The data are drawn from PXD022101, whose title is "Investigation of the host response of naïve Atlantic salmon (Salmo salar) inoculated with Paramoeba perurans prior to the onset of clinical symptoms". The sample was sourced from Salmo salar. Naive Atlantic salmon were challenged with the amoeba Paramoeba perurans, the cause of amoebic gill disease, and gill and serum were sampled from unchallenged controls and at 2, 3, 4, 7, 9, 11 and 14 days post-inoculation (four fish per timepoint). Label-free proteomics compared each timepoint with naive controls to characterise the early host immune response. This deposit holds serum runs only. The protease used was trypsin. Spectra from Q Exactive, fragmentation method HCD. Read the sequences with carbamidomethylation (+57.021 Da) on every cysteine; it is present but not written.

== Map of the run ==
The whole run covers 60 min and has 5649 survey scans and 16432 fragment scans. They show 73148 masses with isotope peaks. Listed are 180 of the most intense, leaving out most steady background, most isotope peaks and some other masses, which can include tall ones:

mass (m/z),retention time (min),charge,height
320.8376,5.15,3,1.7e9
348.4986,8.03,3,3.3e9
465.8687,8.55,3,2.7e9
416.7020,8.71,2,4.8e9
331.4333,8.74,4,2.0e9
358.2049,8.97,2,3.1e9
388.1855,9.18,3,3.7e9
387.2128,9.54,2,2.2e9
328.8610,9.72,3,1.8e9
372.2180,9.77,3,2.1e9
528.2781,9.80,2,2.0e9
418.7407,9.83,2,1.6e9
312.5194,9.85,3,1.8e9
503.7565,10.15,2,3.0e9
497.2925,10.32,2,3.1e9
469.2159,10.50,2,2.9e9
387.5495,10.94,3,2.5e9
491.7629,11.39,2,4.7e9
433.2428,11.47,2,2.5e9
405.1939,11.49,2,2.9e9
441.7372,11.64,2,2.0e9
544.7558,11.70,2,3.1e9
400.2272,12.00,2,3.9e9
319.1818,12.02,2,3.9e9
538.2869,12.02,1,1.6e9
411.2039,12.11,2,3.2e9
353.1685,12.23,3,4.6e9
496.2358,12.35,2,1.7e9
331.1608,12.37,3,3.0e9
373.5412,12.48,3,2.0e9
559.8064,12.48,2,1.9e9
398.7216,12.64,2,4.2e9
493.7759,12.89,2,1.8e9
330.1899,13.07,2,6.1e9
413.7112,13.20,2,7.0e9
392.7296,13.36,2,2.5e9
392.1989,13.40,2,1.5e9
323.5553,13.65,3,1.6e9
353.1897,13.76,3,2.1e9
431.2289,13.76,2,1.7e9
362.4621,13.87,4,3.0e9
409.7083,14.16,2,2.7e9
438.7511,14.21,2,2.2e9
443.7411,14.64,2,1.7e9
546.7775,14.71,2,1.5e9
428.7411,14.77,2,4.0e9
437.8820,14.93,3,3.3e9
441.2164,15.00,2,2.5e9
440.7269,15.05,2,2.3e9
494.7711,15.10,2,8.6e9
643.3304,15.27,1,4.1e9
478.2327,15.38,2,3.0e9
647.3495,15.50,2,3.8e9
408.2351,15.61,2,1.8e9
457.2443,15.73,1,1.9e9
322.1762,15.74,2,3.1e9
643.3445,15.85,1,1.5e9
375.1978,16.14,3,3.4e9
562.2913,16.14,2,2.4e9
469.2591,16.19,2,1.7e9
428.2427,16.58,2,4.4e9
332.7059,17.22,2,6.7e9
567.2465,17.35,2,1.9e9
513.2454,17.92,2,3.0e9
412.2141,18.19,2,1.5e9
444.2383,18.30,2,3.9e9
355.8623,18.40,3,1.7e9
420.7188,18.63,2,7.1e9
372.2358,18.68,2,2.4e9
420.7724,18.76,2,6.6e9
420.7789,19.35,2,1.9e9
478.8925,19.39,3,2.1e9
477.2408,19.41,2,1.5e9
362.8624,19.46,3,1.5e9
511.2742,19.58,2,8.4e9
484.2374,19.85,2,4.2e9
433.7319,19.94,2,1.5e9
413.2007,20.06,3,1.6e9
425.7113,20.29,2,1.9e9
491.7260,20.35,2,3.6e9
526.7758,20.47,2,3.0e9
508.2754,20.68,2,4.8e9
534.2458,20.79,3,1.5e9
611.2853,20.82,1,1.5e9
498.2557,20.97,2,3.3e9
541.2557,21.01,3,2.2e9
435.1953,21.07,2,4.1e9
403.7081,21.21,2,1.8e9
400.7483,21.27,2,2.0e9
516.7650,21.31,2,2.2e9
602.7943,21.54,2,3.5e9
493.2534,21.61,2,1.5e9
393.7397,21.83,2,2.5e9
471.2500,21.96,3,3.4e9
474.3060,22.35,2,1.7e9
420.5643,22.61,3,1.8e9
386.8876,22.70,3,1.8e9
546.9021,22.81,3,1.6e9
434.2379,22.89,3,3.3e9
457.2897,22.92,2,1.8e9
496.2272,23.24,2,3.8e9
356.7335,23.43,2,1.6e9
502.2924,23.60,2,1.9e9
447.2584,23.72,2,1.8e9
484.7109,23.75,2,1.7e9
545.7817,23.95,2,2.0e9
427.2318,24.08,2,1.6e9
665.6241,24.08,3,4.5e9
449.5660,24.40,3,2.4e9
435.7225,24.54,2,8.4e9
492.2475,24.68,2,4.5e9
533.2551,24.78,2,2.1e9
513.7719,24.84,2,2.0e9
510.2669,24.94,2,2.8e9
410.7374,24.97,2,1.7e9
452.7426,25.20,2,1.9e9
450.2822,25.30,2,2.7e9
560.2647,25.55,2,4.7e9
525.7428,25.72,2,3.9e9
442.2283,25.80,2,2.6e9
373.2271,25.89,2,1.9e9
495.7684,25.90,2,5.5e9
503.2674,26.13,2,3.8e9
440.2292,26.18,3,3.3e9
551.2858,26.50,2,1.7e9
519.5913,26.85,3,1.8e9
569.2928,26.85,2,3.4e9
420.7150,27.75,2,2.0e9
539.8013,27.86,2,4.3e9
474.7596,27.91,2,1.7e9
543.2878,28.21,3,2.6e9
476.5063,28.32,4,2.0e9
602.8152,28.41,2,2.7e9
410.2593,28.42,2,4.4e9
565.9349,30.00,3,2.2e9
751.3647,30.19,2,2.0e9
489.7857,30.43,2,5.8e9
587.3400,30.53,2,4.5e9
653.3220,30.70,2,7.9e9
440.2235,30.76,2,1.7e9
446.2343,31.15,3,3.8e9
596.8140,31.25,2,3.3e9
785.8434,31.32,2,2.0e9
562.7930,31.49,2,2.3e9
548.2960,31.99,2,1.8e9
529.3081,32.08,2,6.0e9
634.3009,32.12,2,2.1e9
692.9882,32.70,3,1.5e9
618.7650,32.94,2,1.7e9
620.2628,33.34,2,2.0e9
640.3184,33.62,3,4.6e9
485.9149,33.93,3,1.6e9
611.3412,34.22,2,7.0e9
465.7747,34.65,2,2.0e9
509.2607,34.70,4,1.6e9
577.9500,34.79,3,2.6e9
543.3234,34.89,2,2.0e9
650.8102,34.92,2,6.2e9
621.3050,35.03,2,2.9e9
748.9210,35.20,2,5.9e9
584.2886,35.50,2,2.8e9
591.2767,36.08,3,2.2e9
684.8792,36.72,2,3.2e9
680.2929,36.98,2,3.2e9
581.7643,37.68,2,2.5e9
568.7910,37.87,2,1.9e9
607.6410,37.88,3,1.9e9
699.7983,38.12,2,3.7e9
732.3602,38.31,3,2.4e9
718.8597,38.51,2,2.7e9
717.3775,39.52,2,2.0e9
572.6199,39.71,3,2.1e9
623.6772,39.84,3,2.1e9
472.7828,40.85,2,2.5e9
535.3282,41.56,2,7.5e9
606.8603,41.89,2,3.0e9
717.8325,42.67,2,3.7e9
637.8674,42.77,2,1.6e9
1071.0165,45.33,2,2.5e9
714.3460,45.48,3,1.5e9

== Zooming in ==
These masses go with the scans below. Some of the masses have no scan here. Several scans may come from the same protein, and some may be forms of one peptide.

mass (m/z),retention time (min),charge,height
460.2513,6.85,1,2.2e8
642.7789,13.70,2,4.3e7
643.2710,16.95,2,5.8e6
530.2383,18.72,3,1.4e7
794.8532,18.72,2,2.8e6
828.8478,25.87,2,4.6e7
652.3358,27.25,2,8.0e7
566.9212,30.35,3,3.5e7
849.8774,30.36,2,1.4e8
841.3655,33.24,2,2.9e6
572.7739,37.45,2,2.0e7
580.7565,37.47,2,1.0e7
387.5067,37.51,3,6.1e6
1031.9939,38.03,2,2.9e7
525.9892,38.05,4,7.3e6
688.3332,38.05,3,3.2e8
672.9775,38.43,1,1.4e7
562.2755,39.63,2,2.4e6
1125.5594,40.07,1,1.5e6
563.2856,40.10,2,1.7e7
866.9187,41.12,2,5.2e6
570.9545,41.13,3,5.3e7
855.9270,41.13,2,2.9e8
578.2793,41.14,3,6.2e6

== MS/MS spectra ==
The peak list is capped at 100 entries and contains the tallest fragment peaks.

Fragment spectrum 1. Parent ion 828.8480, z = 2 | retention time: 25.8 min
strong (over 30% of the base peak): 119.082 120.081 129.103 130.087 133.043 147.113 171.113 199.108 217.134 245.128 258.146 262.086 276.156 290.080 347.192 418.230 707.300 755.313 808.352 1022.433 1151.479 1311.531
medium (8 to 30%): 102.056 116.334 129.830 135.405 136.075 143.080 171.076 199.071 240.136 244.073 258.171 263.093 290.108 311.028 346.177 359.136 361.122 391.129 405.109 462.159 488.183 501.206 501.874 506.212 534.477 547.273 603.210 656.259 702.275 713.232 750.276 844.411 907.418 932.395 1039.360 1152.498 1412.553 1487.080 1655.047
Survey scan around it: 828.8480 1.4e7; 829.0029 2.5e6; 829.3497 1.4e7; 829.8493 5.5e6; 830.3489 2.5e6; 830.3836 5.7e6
Match: FPTCEDVTCEAAEK (very strong, 99%)
Identified fragments:
147.113,y1+
276.156,y2+
347.192,y3+
418.230,y4+
547.273,y5+
707.300,y6+
808.352,y7+
907.418,y8+
1022.433,y9+
1151.479,y10+
1311.531,y11+
656.259,y11++
1412.553,y12+
755.313,y13++
245.128,b2+
346.177,b3+
506.212,b4+
750.276,b6+
129.103,y1-H2O+
130.087,y1-NH3+
258.146,y2-H2O+
932.395,b8-H2O+
217.134,a2+
143.080,internal AA
171.113,internal PT-CO
199.108,internal PT
244.073,internal TC-H2O
262.086,internal TC
290.080,internal CE
359.136,internal PTC
391.129,internal TCE
405.109,internal CED
488.183,internal PTCE
603.210,internal PTCED
702.275,internal PTCEDV
102.056,E immonium
120.081,F immonium
133.043,C(cam) immonium

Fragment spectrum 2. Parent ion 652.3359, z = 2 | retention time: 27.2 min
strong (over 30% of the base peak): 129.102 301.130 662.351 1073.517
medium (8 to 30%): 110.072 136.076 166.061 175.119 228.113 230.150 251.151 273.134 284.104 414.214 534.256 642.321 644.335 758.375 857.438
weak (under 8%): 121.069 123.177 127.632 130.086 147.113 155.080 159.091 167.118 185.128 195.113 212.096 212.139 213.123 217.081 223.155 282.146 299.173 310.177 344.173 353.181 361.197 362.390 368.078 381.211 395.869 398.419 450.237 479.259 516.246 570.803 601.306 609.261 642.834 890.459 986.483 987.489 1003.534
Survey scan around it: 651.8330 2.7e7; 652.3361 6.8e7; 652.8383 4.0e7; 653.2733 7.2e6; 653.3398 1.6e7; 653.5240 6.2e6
Match: YHILDPPSAYK (very strong, 99%)
Identified fragments:
147.113,y1+
310.177,y2+
381.211,y3+
662.351,y6+
890.459,y8+
1003.534,y9+
570.803,y10++
301.130,b2+
414.214,b3+
642.321,b5+
129.102,y1-H2O+
130.086,y1-NH3+
450.237,y4-H2O+
644.335,y6-H2O+
273.134,a2+
167.118,internal PP-CO
195.113,internal PP
223.155,internal HI-CO
251.151,internal HI
282.146,internal PPS
353.181,internal PPSA
479.259,internal HILD
516.246,internal PPSAY
110.072,H immonium
136.076,Y immonium

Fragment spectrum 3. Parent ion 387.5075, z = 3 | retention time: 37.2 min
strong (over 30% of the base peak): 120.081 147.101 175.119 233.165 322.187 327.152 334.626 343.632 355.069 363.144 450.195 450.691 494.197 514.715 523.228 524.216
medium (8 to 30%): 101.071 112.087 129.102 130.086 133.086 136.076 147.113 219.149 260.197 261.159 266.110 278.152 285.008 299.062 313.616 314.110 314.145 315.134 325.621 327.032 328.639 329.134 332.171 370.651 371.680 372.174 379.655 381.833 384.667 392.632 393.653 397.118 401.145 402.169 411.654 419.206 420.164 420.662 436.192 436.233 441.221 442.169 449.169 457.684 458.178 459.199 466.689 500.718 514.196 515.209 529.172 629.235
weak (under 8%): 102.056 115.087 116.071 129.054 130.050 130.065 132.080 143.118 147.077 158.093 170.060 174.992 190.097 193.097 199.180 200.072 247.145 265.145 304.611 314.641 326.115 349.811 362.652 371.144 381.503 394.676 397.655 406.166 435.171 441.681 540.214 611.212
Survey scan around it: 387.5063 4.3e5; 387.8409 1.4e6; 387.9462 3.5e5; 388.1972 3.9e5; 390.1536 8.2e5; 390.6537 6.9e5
Match: LFVDPDNFR with a potassium ion in place of a proton (+37.956 Da); the site is not settled (strong, 90%)
Identified fragments:
175.119,y1+
322.187,y2+
436.233,y3+
343.632,y5++
401.145,y6++
450.691,y7++
524.216,y8++
349.811,y8+++
261.159,b2+
158.093,y1-NH3+
419.206,y3-NH3+
334.626,y5-H2O++
392.632,y6-NH3++
441.681,y7-H2O++
442.169,y7-NH3++
515.209,y8-H2O++
233.165,a2+
381.503,parent-H2O+++
381.833,parent-NH3+++
112.087,R-NH3 immonium
120.081,F immonium

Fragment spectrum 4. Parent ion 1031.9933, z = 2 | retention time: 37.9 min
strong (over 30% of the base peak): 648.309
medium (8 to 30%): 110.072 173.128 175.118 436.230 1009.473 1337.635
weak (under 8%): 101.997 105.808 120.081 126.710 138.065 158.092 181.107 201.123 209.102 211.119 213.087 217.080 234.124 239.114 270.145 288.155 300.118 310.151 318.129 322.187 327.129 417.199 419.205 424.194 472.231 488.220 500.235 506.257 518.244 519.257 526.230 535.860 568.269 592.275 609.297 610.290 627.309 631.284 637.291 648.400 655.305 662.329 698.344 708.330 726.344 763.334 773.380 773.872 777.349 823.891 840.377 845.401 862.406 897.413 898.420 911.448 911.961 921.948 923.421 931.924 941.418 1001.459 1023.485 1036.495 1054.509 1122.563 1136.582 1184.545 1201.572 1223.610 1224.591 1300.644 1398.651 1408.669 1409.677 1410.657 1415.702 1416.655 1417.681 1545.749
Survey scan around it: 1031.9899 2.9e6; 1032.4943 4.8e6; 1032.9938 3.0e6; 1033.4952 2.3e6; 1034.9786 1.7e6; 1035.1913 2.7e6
Relative to scan 3, the neutral mass is about 902.47 Da heavier. The peaks in common include that scan's y1+, y2+ and y3+.
Match: SLSETHANTLFVDPDNFR (very strong, 99%)
Identified fragments:
175.118,y1+
322.187,y2+
436.230,y3+
648.309,y5+
763.334,y6+
862.406,y7+
1009.473,y8+
1122.563,y9+
1223.610,y10+
1337.635,y11+
1408.669,y12+
1545.749,y13+
773.380,y13++
823.891,y14++
931.924,y16++
201.123,b2+
288.155,b3+
417.199,b4+
518.244,b5+
655.305,b6+
726.344,b7+
840.377,b8+
941.418,b9+
1054.509,b10+
1201.572,b11+
1300.644,b12+
1415.702,b13+
708.330,b13++
158.092,y1-NH3+
419.205,y3-NH3+
631.284,y5-NH3+
270.145,b3-H2O+
500.235,b5-H2O+
637.291,b6-H2O+
923.421,b9-H2O+
1036.495,b10-H2O+
519.257,b10-NH3++
1184.545,b11-NH3+
1398.651,b13-NH3+
173.128,a2+
627.309,a6+
698.344,a7+
1023.485,parent-NH3++
181.107,internal HA-CO
209.102,internal HA
211.119,internal TH-CO
213.087,internal DP
217.080,internal SE
239.114,internal TH
300.118,internal SET-H2O
310.151,internal THA
318.129,internal SET
327.129,internal PDN
424.194,internal THAN
110.072,H immonium
120.081,F immonium
1409.677,y12+ iso1

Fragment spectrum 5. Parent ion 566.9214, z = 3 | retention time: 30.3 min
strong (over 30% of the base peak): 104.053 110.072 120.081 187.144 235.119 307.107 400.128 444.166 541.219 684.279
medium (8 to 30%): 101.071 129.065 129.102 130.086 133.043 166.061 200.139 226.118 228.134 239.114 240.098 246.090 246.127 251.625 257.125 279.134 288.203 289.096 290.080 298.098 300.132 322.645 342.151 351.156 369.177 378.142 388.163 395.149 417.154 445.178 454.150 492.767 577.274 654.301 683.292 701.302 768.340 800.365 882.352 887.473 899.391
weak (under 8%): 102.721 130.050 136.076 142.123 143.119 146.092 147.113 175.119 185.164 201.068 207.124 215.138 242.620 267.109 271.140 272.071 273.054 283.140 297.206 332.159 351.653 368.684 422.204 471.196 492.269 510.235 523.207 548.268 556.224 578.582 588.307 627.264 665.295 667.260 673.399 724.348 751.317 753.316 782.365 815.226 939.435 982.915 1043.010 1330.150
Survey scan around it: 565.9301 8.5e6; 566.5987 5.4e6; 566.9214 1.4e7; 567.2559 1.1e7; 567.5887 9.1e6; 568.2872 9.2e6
Match: QQCINGVMNLPHCQ (very strong, 99%)
Identified fragments:
307.107,y2+
444.166,y3+
541.219,y4+
654.301,y5+
768.340,y6+
899.391,y7+
257.125,b2+
417.154,b3+
701.302,b6+
800.365,b7+
129.065,y1-H2O+
130.050,y1-NH3+
289.096,y2-H2O+
290.080,y2-NH3+
523.207,y4-H2O+
751.317,y6-NH3+
882.352,y7-NH3+
239.114,b2-H2O+
240.098,b2-NH3+
400.128,b3-NH3+
683.292,b6-H2O+
684.279,b6-NH3+
782.365,b7-H2O+
101.071,a1+
200.139,internal IN-CO
207.124,internal PH-CO
228.134,internal IN
235.119,internal PH
246.090,internal MN
271.140,internal NGV
298.098,internal HC
388.163,internal CIN
395.149,internal PHC
104.053,M immonium
110.072,H immonium
133.043,C(cam) immonium

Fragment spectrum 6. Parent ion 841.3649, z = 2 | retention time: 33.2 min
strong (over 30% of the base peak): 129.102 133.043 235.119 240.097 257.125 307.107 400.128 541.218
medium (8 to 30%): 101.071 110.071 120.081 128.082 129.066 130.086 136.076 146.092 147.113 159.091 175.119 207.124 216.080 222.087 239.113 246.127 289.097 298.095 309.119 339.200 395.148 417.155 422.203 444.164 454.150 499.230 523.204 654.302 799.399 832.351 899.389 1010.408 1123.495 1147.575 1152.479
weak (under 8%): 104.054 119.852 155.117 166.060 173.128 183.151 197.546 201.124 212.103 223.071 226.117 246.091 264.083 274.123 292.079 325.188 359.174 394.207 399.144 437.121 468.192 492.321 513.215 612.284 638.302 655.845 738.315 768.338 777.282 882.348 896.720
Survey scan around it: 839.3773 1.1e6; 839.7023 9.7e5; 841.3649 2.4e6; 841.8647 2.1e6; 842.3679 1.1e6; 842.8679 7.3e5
Relative to scan 5, this peptide measures about 17.03 Da lighter. Recurring here: that scan's y2+, y3+, y4+, y5+, y6+ and y7+. Moved by the same mass: scan 5's b2+ to 240.097, b3+ to 400.128.
Match: [Gln->pyro-Glu]-QQCINGVMNLPHCQ (very strong, 99%)
Identified fragments:
307.107,y2+
444.164,y3+
541.218,y4+
654.302,y5+
768.338,y6+
899.389,y7+
240.097,b2+
400.128,b3+
513.215,b4+
129.066,y1-H2O+
289.097,y2-H2O+
523.204,y4-H2O+
882.348,y7-NH3+
1152.479,y10-NH3+
222.087,b2-H2O+
223.071,b2-NH3+
1010.408,b9-H2O+
1123.495,b10-H2O+
212.103,a2+
832.351,parent-H2O++
325.188,internal NLP
359.174,internal MNL
395.148,internal PHC
101.071,Q immonium
104.054,M immonium
110.071,H immonium
133.043,C(cam) immonium

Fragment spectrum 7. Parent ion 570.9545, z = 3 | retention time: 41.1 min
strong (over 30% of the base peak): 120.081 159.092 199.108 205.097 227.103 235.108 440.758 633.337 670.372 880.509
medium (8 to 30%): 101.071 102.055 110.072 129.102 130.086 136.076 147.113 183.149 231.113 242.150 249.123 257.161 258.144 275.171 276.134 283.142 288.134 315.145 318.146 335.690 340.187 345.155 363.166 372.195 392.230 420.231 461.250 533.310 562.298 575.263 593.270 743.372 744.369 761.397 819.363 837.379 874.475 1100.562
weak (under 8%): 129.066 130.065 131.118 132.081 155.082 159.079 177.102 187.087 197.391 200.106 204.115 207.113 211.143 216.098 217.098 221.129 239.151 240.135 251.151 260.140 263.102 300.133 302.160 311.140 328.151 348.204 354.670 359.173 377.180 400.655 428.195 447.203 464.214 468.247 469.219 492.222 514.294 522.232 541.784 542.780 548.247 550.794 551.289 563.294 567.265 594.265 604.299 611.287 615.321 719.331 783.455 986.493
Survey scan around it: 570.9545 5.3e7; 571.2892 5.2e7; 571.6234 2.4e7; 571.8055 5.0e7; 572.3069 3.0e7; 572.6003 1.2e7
Match: FGASFTPEIQATWQK (very strong, 99%)
Identified fragments:
147.113,y1+
275.171,y2+
461.250,y3+
562.298,y4+
633.337,y5+
761.397,y6+
874.475,y7+
1100.562,y9+
550.794,y9++
205.097,b2+
276.134,b3+
363.166,b4+
611.287,b6+
837.379,b8+
129.102,y1-H2O+
130.086,y1-NH3+
257.161,y2-H2O+
258.144,y2-NH3+
615.321,y5-H2O+
743.372,y6-H2O+
744.369,y6-NH3+
372.195,y6-H2O++
986.493,y8-NH3+
541.784,y9-H2O++
187.087,b2-H2O+
345.155,b4-H2O+
492.222,b5-H2O+
593.270,b6-H2O+
819.363,b8-H2O+
177.102,a2+
129.066,internal GA
199.108,internal TP
207.113,internal SF-CO
216.098,internal GAS
217.098,internal SF-H2O
221.129,internal FT-CO
227.103,internal PE
231.113,internal FT-H2O
235.108,internal SF
242.150,internal IQ
249.123,internal FT
260.140,internal TW-CO
288.134,internal TW
315.145,internal WQ
328.151,internal TPE
340.187,internal PEI
359.173,internal ATW
468.247,internal PEIQ
101.071,Q immonium
102.055,E immonium
120.081,F immonium
159.092,W immonium
Probable co-eluting peptide: DFPIHLCLK/2 at m/z 571.81, with b2+ 263.102, y4+ 533.310, y5+ 670.372, y6+ 783.455, y7+ 880.509

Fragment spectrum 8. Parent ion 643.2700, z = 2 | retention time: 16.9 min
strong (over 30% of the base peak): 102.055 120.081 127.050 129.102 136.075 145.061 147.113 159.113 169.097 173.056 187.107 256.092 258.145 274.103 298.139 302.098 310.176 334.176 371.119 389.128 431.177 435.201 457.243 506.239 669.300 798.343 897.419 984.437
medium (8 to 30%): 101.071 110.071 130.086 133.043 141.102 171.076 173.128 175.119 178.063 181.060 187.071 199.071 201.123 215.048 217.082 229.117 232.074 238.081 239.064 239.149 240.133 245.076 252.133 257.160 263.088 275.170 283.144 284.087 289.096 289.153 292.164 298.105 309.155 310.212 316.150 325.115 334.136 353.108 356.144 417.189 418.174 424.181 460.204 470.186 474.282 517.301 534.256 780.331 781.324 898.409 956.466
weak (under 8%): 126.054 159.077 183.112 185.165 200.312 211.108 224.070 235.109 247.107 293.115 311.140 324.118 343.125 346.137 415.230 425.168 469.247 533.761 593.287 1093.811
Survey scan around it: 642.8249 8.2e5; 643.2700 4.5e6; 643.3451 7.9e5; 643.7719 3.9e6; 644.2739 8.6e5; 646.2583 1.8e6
Match: N[Deamidated]GESVEYACQK (very strong, 99%)
Identified fragments:
147.113,y1+
275.170,y2+
435.201,y3+
506.239,y4+
669.300,y5+
798.343,y6+
897.419,y7+
984.437,y8+
173.056,b2+
302.098,b3+
389.128,b4+
129.102,y1-H2O+
130.086,y1-NH3+
257.160,y2-H2O+
258.145,y2-NH3+
417.189,y3-H2O+
418.174,y3-NH3+
780.331,y6-H2O+
781.324,y6-NH3+
284.087,b3-H2O+
371.119,b4-H2O+
470.186,b5-H2O+
145.061,a2+
274.103,a3+
298.139,internal ESV-H2O
316.150,internal ESV
101.071,Q immonium
102.055,E immonium
133.043,C(cam) immonium
136.075,Y immonium

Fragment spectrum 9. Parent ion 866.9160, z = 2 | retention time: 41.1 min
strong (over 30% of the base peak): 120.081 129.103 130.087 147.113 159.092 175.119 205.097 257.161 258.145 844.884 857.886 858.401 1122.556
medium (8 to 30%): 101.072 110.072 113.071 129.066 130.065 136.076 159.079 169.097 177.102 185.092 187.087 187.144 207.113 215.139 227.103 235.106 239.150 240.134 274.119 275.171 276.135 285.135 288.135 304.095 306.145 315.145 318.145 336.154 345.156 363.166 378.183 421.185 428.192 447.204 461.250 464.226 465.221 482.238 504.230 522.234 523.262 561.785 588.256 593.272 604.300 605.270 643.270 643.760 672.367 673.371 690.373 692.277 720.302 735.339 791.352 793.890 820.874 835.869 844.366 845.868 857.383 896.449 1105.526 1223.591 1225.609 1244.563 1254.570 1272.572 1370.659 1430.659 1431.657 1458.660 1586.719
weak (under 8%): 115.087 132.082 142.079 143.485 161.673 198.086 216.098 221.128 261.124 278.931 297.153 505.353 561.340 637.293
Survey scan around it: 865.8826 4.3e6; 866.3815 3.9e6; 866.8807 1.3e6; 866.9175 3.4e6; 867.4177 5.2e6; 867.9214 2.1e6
Compared with scan 7, this peptide measures about 21.98 Da heavier. The peaks in common include scan 7's b2+, b3+, b4+, y1+, y2+ and y3+. Shifted by that mass, divided by the ion's charge: scan 7's y9+ to 1122.556, y9++ to 561.785.
Match: FGASFTPEIQATWQK and a sodium ion in place of a proton (+21.982 Da), position not fixed by the fragments (strong, 90%)
Identified fragments:
147.113,y1+
275.171,y2+
461.250,y3+
1122.556,y9+
561.785,y9++
1223.591,y10+
1370.659,y11+
205.097,b2+
276.135,b3+
363.166,b4+
1272.572,b12+
1458.660,b13+
1586.719,b14+
129.103,y1-H2O+
130.087,y1-NH3+
257.161,y2-H2O+
258.145,y2-NH3+
1105.526,y9-NH3+
187.087,b2-H2O+
345.156,b4-H2O+
593.272,b6-H2O+
1254.570,b12-H2O+
177.102,a2+
858.401,parent-NH3++
129.066,internal GA
198.086,internal GAS-H2O
207.113,internal SF-CO
216.098,internal GAS
235.106,internal SF
288.135,internal TW
306.145,internal ASF
315.145,internal WQ
318.145,internal SFT-H2O
336.154,internal SFT
101.072,Q immonium
120.081,F immonium
159.092,W immonium

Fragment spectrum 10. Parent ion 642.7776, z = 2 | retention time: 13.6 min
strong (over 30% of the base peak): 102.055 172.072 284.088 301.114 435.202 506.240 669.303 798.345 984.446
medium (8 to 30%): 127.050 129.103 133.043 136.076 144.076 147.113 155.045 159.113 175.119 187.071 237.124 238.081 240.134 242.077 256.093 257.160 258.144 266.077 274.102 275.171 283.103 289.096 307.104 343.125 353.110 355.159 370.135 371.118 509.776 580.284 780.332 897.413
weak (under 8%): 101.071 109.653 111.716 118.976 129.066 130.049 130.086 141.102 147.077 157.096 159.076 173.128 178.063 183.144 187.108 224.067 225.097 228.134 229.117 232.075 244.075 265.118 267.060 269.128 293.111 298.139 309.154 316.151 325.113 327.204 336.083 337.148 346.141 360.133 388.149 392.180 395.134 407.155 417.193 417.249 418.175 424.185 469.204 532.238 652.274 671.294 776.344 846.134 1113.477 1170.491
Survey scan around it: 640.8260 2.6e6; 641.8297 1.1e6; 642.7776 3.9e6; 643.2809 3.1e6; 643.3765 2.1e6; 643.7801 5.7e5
Compared with scan 8, the neutral mass is about 0.98 Da lighter. Recurring here: that scan's y1+, y2+, y3+, y4+, y5+, y6+, y7+ and y8+. Shifted by that mass: that scan's b2+ to 172.072, b3+ to 301.114, b4+ to 388.149.
Match: NGESVEYACQK (very strong, 99%)
Identified fragments:
147.113,y1+
275.171,y2+
435.202,y3+
506.240,y4+
669.303,y5+
798.345,y6+
897.413,y7+
984.446,y8+
172.072,b2+
301.114,b3+
388.149,b4+
129.103,y1-H2O+
130.086,y1-NH3+
257.160,y2-H2O+
258.144,y2-NH3+
417.193,y3-H2O+
418.175,y3-NH3+
652.274,y5-NH3+
780.332,y6-H2O+
155.045,b2-NH3+
283.103,b3-H2O+
284.088,b3-NH3+
370.135,b4-H2O+
371.118,b4-NH3+
469.204,b5-H2O+
144.076,a2+
159.076,internal GE-CO
159.113,internal SV-CO
187.071,internal GE
187.108,internal SV
229.117,internal VE
232.075,internal AC
256.093,internal GES-H2O
265.118,internal EY-CO
274.102,internal GES
289.096,internal CQ
293.111,internal EY
298.139,internal ESV-H2O
316.151,internal ESV
360.133,internal ACQ
392.180,internal VEY
101.071,Q immonium
102.055,E immonium
133.043,C(cam) immonium
136.076,Y immonium

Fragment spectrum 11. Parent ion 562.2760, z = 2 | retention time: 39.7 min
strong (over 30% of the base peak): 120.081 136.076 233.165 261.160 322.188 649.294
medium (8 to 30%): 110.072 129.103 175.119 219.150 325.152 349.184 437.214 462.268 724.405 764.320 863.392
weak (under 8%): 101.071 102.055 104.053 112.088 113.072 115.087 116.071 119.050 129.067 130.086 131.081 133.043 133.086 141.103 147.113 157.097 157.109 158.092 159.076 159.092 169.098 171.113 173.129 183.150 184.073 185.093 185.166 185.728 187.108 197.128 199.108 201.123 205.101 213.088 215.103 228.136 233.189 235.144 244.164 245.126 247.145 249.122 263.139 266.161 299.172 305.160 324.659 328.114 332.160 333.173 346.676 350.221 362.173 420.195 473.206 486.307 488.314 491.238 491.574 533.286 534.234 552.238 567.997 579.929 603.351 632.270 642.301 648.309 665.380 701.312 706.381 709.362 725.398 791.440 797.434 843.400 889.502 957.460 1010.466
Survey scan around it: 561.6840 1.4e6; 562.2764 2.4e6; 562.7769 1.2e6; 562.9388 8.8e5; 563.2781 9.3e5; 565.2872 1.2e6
Compared with scan 3, this peptide measures about 36.96 Da lighter. Shared peaks include scan 3's b2+, y1+ and y2+. Shifted by that mass, divided by the ion's charge: scan 3's y5++ to 325.152.
Match: LFVDPDN[Deamidated]FR (very strong, 99%)
Identified fragments:
175.119,y1+
322.188,y2+
437.214,y3+
552.238,y4+
649.294,y5+
325.152,y5++
764.320,y6+
863.392,y7+
1010.466,y8+
261.160,b2+
157.109,y1-H2O+
158.092,y1-NH3+
305.160,y2-NH3+
534.234,y4-H2O+
632.270,y5-NH3+
233.165,a2+
185.093,internal DP-CO
187.108,internal VD-CO
213.088,internal DP
215.103,internal VD
219.150,internal FV-CO
247.145,internal FV
328.114,internal DPD
362.173,internal FVD
112.088,R-NH3 immonium
120.081,F immonium

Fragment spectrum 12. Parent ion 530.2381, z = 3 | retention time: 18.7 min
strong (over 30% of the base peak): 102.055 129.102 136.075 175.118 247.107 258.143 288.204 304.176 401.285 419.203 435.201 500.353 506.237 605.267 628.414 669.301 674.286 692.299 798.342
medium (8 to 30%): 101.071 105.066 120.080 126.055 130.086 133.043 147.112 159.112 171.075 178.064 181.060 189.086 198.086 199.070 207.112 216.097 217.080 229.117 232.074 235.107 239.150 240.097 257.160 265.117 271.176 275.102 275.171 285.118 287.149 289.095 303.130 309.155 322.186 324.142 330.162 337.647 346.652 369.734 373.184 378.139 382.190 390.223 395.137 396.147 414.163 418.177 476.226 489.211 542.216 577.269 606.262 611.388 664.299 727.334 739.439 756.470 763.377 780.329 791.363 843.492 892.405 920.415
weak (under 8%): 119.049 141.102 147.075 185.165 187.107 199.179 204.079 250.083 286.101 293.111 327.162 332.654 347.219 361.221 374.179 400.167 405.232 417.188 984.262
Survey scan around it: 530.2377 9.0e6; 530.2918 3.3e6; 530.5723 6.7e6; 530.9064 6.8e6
Relative to scan 8, this peptide measures about 303.17 Da heavier. Shared peaks include scan 8's y1+, y2+, y3+, y4+, y5+ and y6+. Shifted by that mass: that scan's b2+ to 476.226 (b4+ here), b3+ to 605.267 (b5+ here), b4+ to 692.299 (b6+ here).
Match: FRN[Deamidated]GESVEYACQK (very strong, 99%)
Identified fragments:
147.112,y1+
275.171,y2+
435.201,y3+
506.237,y4+
669.301,y5+
798.342,y6+
304.176,b2+
419.203,b3+
476.226,b4+
605.267,b5+
692.299,b6+
346.652,b6++
791.363,b7+
920.415,b8+
129.102,y1-H2O+
130.086,y1-NH3+
257.160,y2-H2O+
258.143,y2-NH3+
417.188,y3-H2O+
418.177,y3-NH3+
489.211,y4-NH3+
780.329,y6-H2O+
287.149,b2-NH3+
674.286,b6-H2O+
337.647,b6-H2O++
577.269,a5+
664.299,a6+
159.112,internal SV-CO
187.107,internal SV
189.086,internal ES-CO
199.070,internal ES-H2O
204.079,internal AC-CO
207.112,internal YA-CO
217.080,internal ES
229.117,internal VE
232.074,internal AC
235.107,internal YA
265.117,internal EY-CO
275.102,internal EY-H2O
289.095,internal CQ
293.111,internal EY
395.137,internal YAC
101.071,Q immonium
102.055,E immonium
120.080,F immonium
133.043,C(cam) immonium
136.075,Y immonium

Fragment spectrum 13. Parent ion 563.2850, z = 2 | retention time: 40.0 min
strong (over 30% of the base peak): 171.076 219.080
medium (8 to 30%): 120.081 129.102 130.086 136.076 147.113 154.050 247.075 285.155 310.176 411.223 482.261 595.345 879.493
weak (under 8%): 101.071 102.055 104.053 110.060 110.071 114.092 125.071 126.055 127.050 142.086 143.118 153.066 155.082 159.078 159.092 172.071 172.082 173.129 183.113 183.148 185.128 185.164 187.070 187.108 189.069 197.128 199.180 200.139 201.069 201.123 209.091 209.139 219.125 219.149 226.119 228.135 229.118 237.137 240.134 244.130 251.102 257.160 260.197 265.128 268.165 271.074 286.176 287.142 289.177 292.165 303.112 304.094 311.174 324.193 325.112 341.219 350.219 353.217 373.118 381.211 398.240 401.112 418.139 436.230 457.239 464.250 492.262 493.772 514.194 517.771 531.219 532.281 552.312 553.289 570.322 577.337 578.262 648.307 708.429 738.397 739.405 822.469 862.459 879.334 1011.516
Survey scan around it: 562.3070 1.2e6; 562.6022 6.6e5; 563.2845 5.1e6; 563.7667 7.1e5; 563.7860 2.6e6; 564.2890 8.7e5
Match: N[Deamidated]MGNILATYK (very strong, 98%)
Identified fragments:
147.113,y1+
310.176,y2+
411.223,y3+
482.261,y4+
595.345,y5+
708.429,y6+
822.469,y7+
879.493,y8+
247.075,b2+
304.094,b3+
418.139,b4+
531.219,b5+
129.102,y1-H2O+
130.086,y1-NH3+
292.165,y2-H2O+
464.250,y4-H2O+
577.337,y5-H2O+
862.459,y8-NH3+
401.112,b4-NH3+
514.194,b5-NH3+
219.080,a2+
268.165,internal LAT-H2O
285.155,internal GNI
286.176,internal LAT
303.112,internal MGN
341.219,internal NIL
398.240,internal GNIL
104.053,M immonium
136.076,Y immonium

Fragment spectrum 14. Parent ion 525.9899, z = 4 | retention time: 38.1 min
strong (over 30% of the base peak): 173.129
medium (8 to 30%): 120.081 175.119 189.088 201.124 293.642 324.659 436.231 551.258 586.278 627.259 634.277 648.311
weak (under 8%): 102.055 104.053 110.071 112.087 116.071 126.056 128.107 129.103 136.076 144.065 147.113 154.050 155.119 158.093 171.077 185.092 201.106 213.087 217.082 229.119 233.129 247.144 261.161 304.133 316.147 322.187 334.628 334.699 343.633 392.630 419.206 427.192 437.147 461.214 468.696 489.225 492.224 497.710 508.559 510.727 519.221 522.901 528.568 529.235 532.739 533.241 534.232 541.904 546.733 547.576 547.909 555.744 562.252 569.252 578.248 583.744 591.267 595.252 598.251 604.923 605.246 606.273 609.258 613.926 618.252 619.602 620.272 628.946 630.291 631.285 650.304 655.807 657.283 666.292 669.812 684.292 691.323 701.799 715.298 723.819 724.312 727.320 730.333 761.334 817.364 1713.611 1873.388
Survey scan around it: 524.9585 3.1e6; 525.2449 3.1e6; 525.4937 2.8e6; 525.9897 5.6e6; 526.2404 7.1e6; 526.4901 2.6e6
Match: not identified

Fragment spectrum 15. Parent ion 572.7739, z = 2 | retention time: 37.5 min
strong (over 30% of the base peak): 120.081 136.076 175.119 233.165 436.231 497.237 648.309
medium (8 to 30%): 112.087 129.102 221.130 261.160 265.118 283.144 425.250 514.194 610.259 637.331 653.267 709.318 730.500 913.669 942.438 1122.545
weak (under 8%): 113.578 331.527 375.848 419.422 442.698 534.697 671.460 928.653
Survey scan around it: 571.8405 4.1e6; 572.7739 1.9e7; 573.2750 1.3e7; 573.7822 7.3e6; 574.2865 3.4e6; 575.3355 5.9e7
Against scan 3, the neutral mass is about 15.97 Da lighter. The peaks in common include scan 3's b2+, y1+ and y3+. Shifted by that mass, divided by the ion's charge: that scan's y7++ to 442.698.
Match: LFVDPDNFR, carrying a sodium ion in place of a proton (+21.982 Da) at an undetermined site (strong, 85%)
Identified fragments:
175.119,y1+
436.231,y3+
648.309,y5+
442.698,y7++
261.160,b2+
497.237,b4+
709.318,b6+
233.165,a2+
112.087,R-NH3 immonium
120.081,F immonium

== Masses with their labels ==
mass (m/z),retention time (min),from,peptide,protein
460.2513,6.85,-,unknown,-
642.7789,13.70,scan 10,NGESVEYACQK,cfhl5
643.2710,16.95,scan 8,N[Deamidated]GESVEYACQK,cfhl5
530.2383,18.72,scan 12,FRN[Deamidated]GESVEYACQK,cfhl5
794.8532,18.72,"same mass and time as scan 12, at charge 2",FRN[Deamidated]GESVEYACQK,cfhl5
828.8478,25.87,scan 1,FPTCEDVTCEAAEK,cfhl5
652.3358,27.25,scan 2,YHILDPPSAYK,cfhl5
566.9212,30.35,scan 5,QQCINGVMNLPHCQ,cfhl5
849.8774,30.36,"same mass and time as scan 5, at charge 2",QQCINGVMNLPHCQ,cfhl5
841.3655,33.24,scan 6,[Gln->pyro-Glu]-QQCINGVMNLPHCQ,cfhl5
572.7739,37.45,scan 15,LFVDPDNFR with a sodium ion in place of a proton (+21.982 Da); the site is not settled,HBB1 (or a close relative)
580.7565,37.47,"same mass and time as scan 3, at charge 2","LFVDPDNFR and a potassium ion in place of a proton (+37.956 Da), position not fixed by the fragments",HBB1 (or a close relative)
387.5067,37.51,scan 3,LFVDPDNFR with a potassium ion in place of a proton (+37.956 Da); the site is not settled,HBB1 (or a close relative)
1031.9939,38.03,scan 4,SLSETHANTLFVDPDNFR,HBB1 (or a close relative)
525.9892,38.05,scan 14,unknown,-
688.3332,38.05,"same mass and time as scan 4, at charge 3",SLSETHANTLFVDPDNFR,HBB1 (or a close relative)
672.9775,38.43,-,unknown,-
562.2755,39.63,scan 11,LFVDPDN[Deamidated]FR,HBB1 (or a close relative)
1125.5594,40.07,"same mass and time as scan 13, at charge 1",N[Deamidated]MGNILATYK,HBB1 (or a close relative)
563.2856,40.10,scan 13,N[Deamidated]MGNILATYK,HBB1 (or a close relative)
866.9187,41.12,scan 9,"FGASFTPEIQATWQK, carrying a sodium ion in place of a proton (+21.982 Da) at an undetermined site",HBB1 (or a close relative)
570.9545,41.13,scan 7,FGASFTPEIQATWQK,HBB1 (or a close relative)
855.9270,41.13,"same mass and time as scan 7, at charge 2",FGASFTPEIQATWQK,HBB1 (or a close relative)
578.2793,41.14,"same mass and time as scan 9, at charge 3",FGASFTPEIQATWQK with a sodium ion in place of a proton (+21.982 Da) (unlocalised),HBB1 (or a close relative)

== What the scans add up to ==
- Scans 1, 2, 5, 6, 8, 10 and 12: 5 peptides of Complement factor H (cfhl5, A0ABM3CBB4). These scans cover residues 220-233, 311-334 and 402-415 of its 415 residues.
- Scans 3, 4, 7, 9, 11, 13 and 15: 4 peptides of Hemoglobin subunit beta-1 (HBB1, C0H824). These scans cover residues 145-172 and 186-200 of its 214 residues.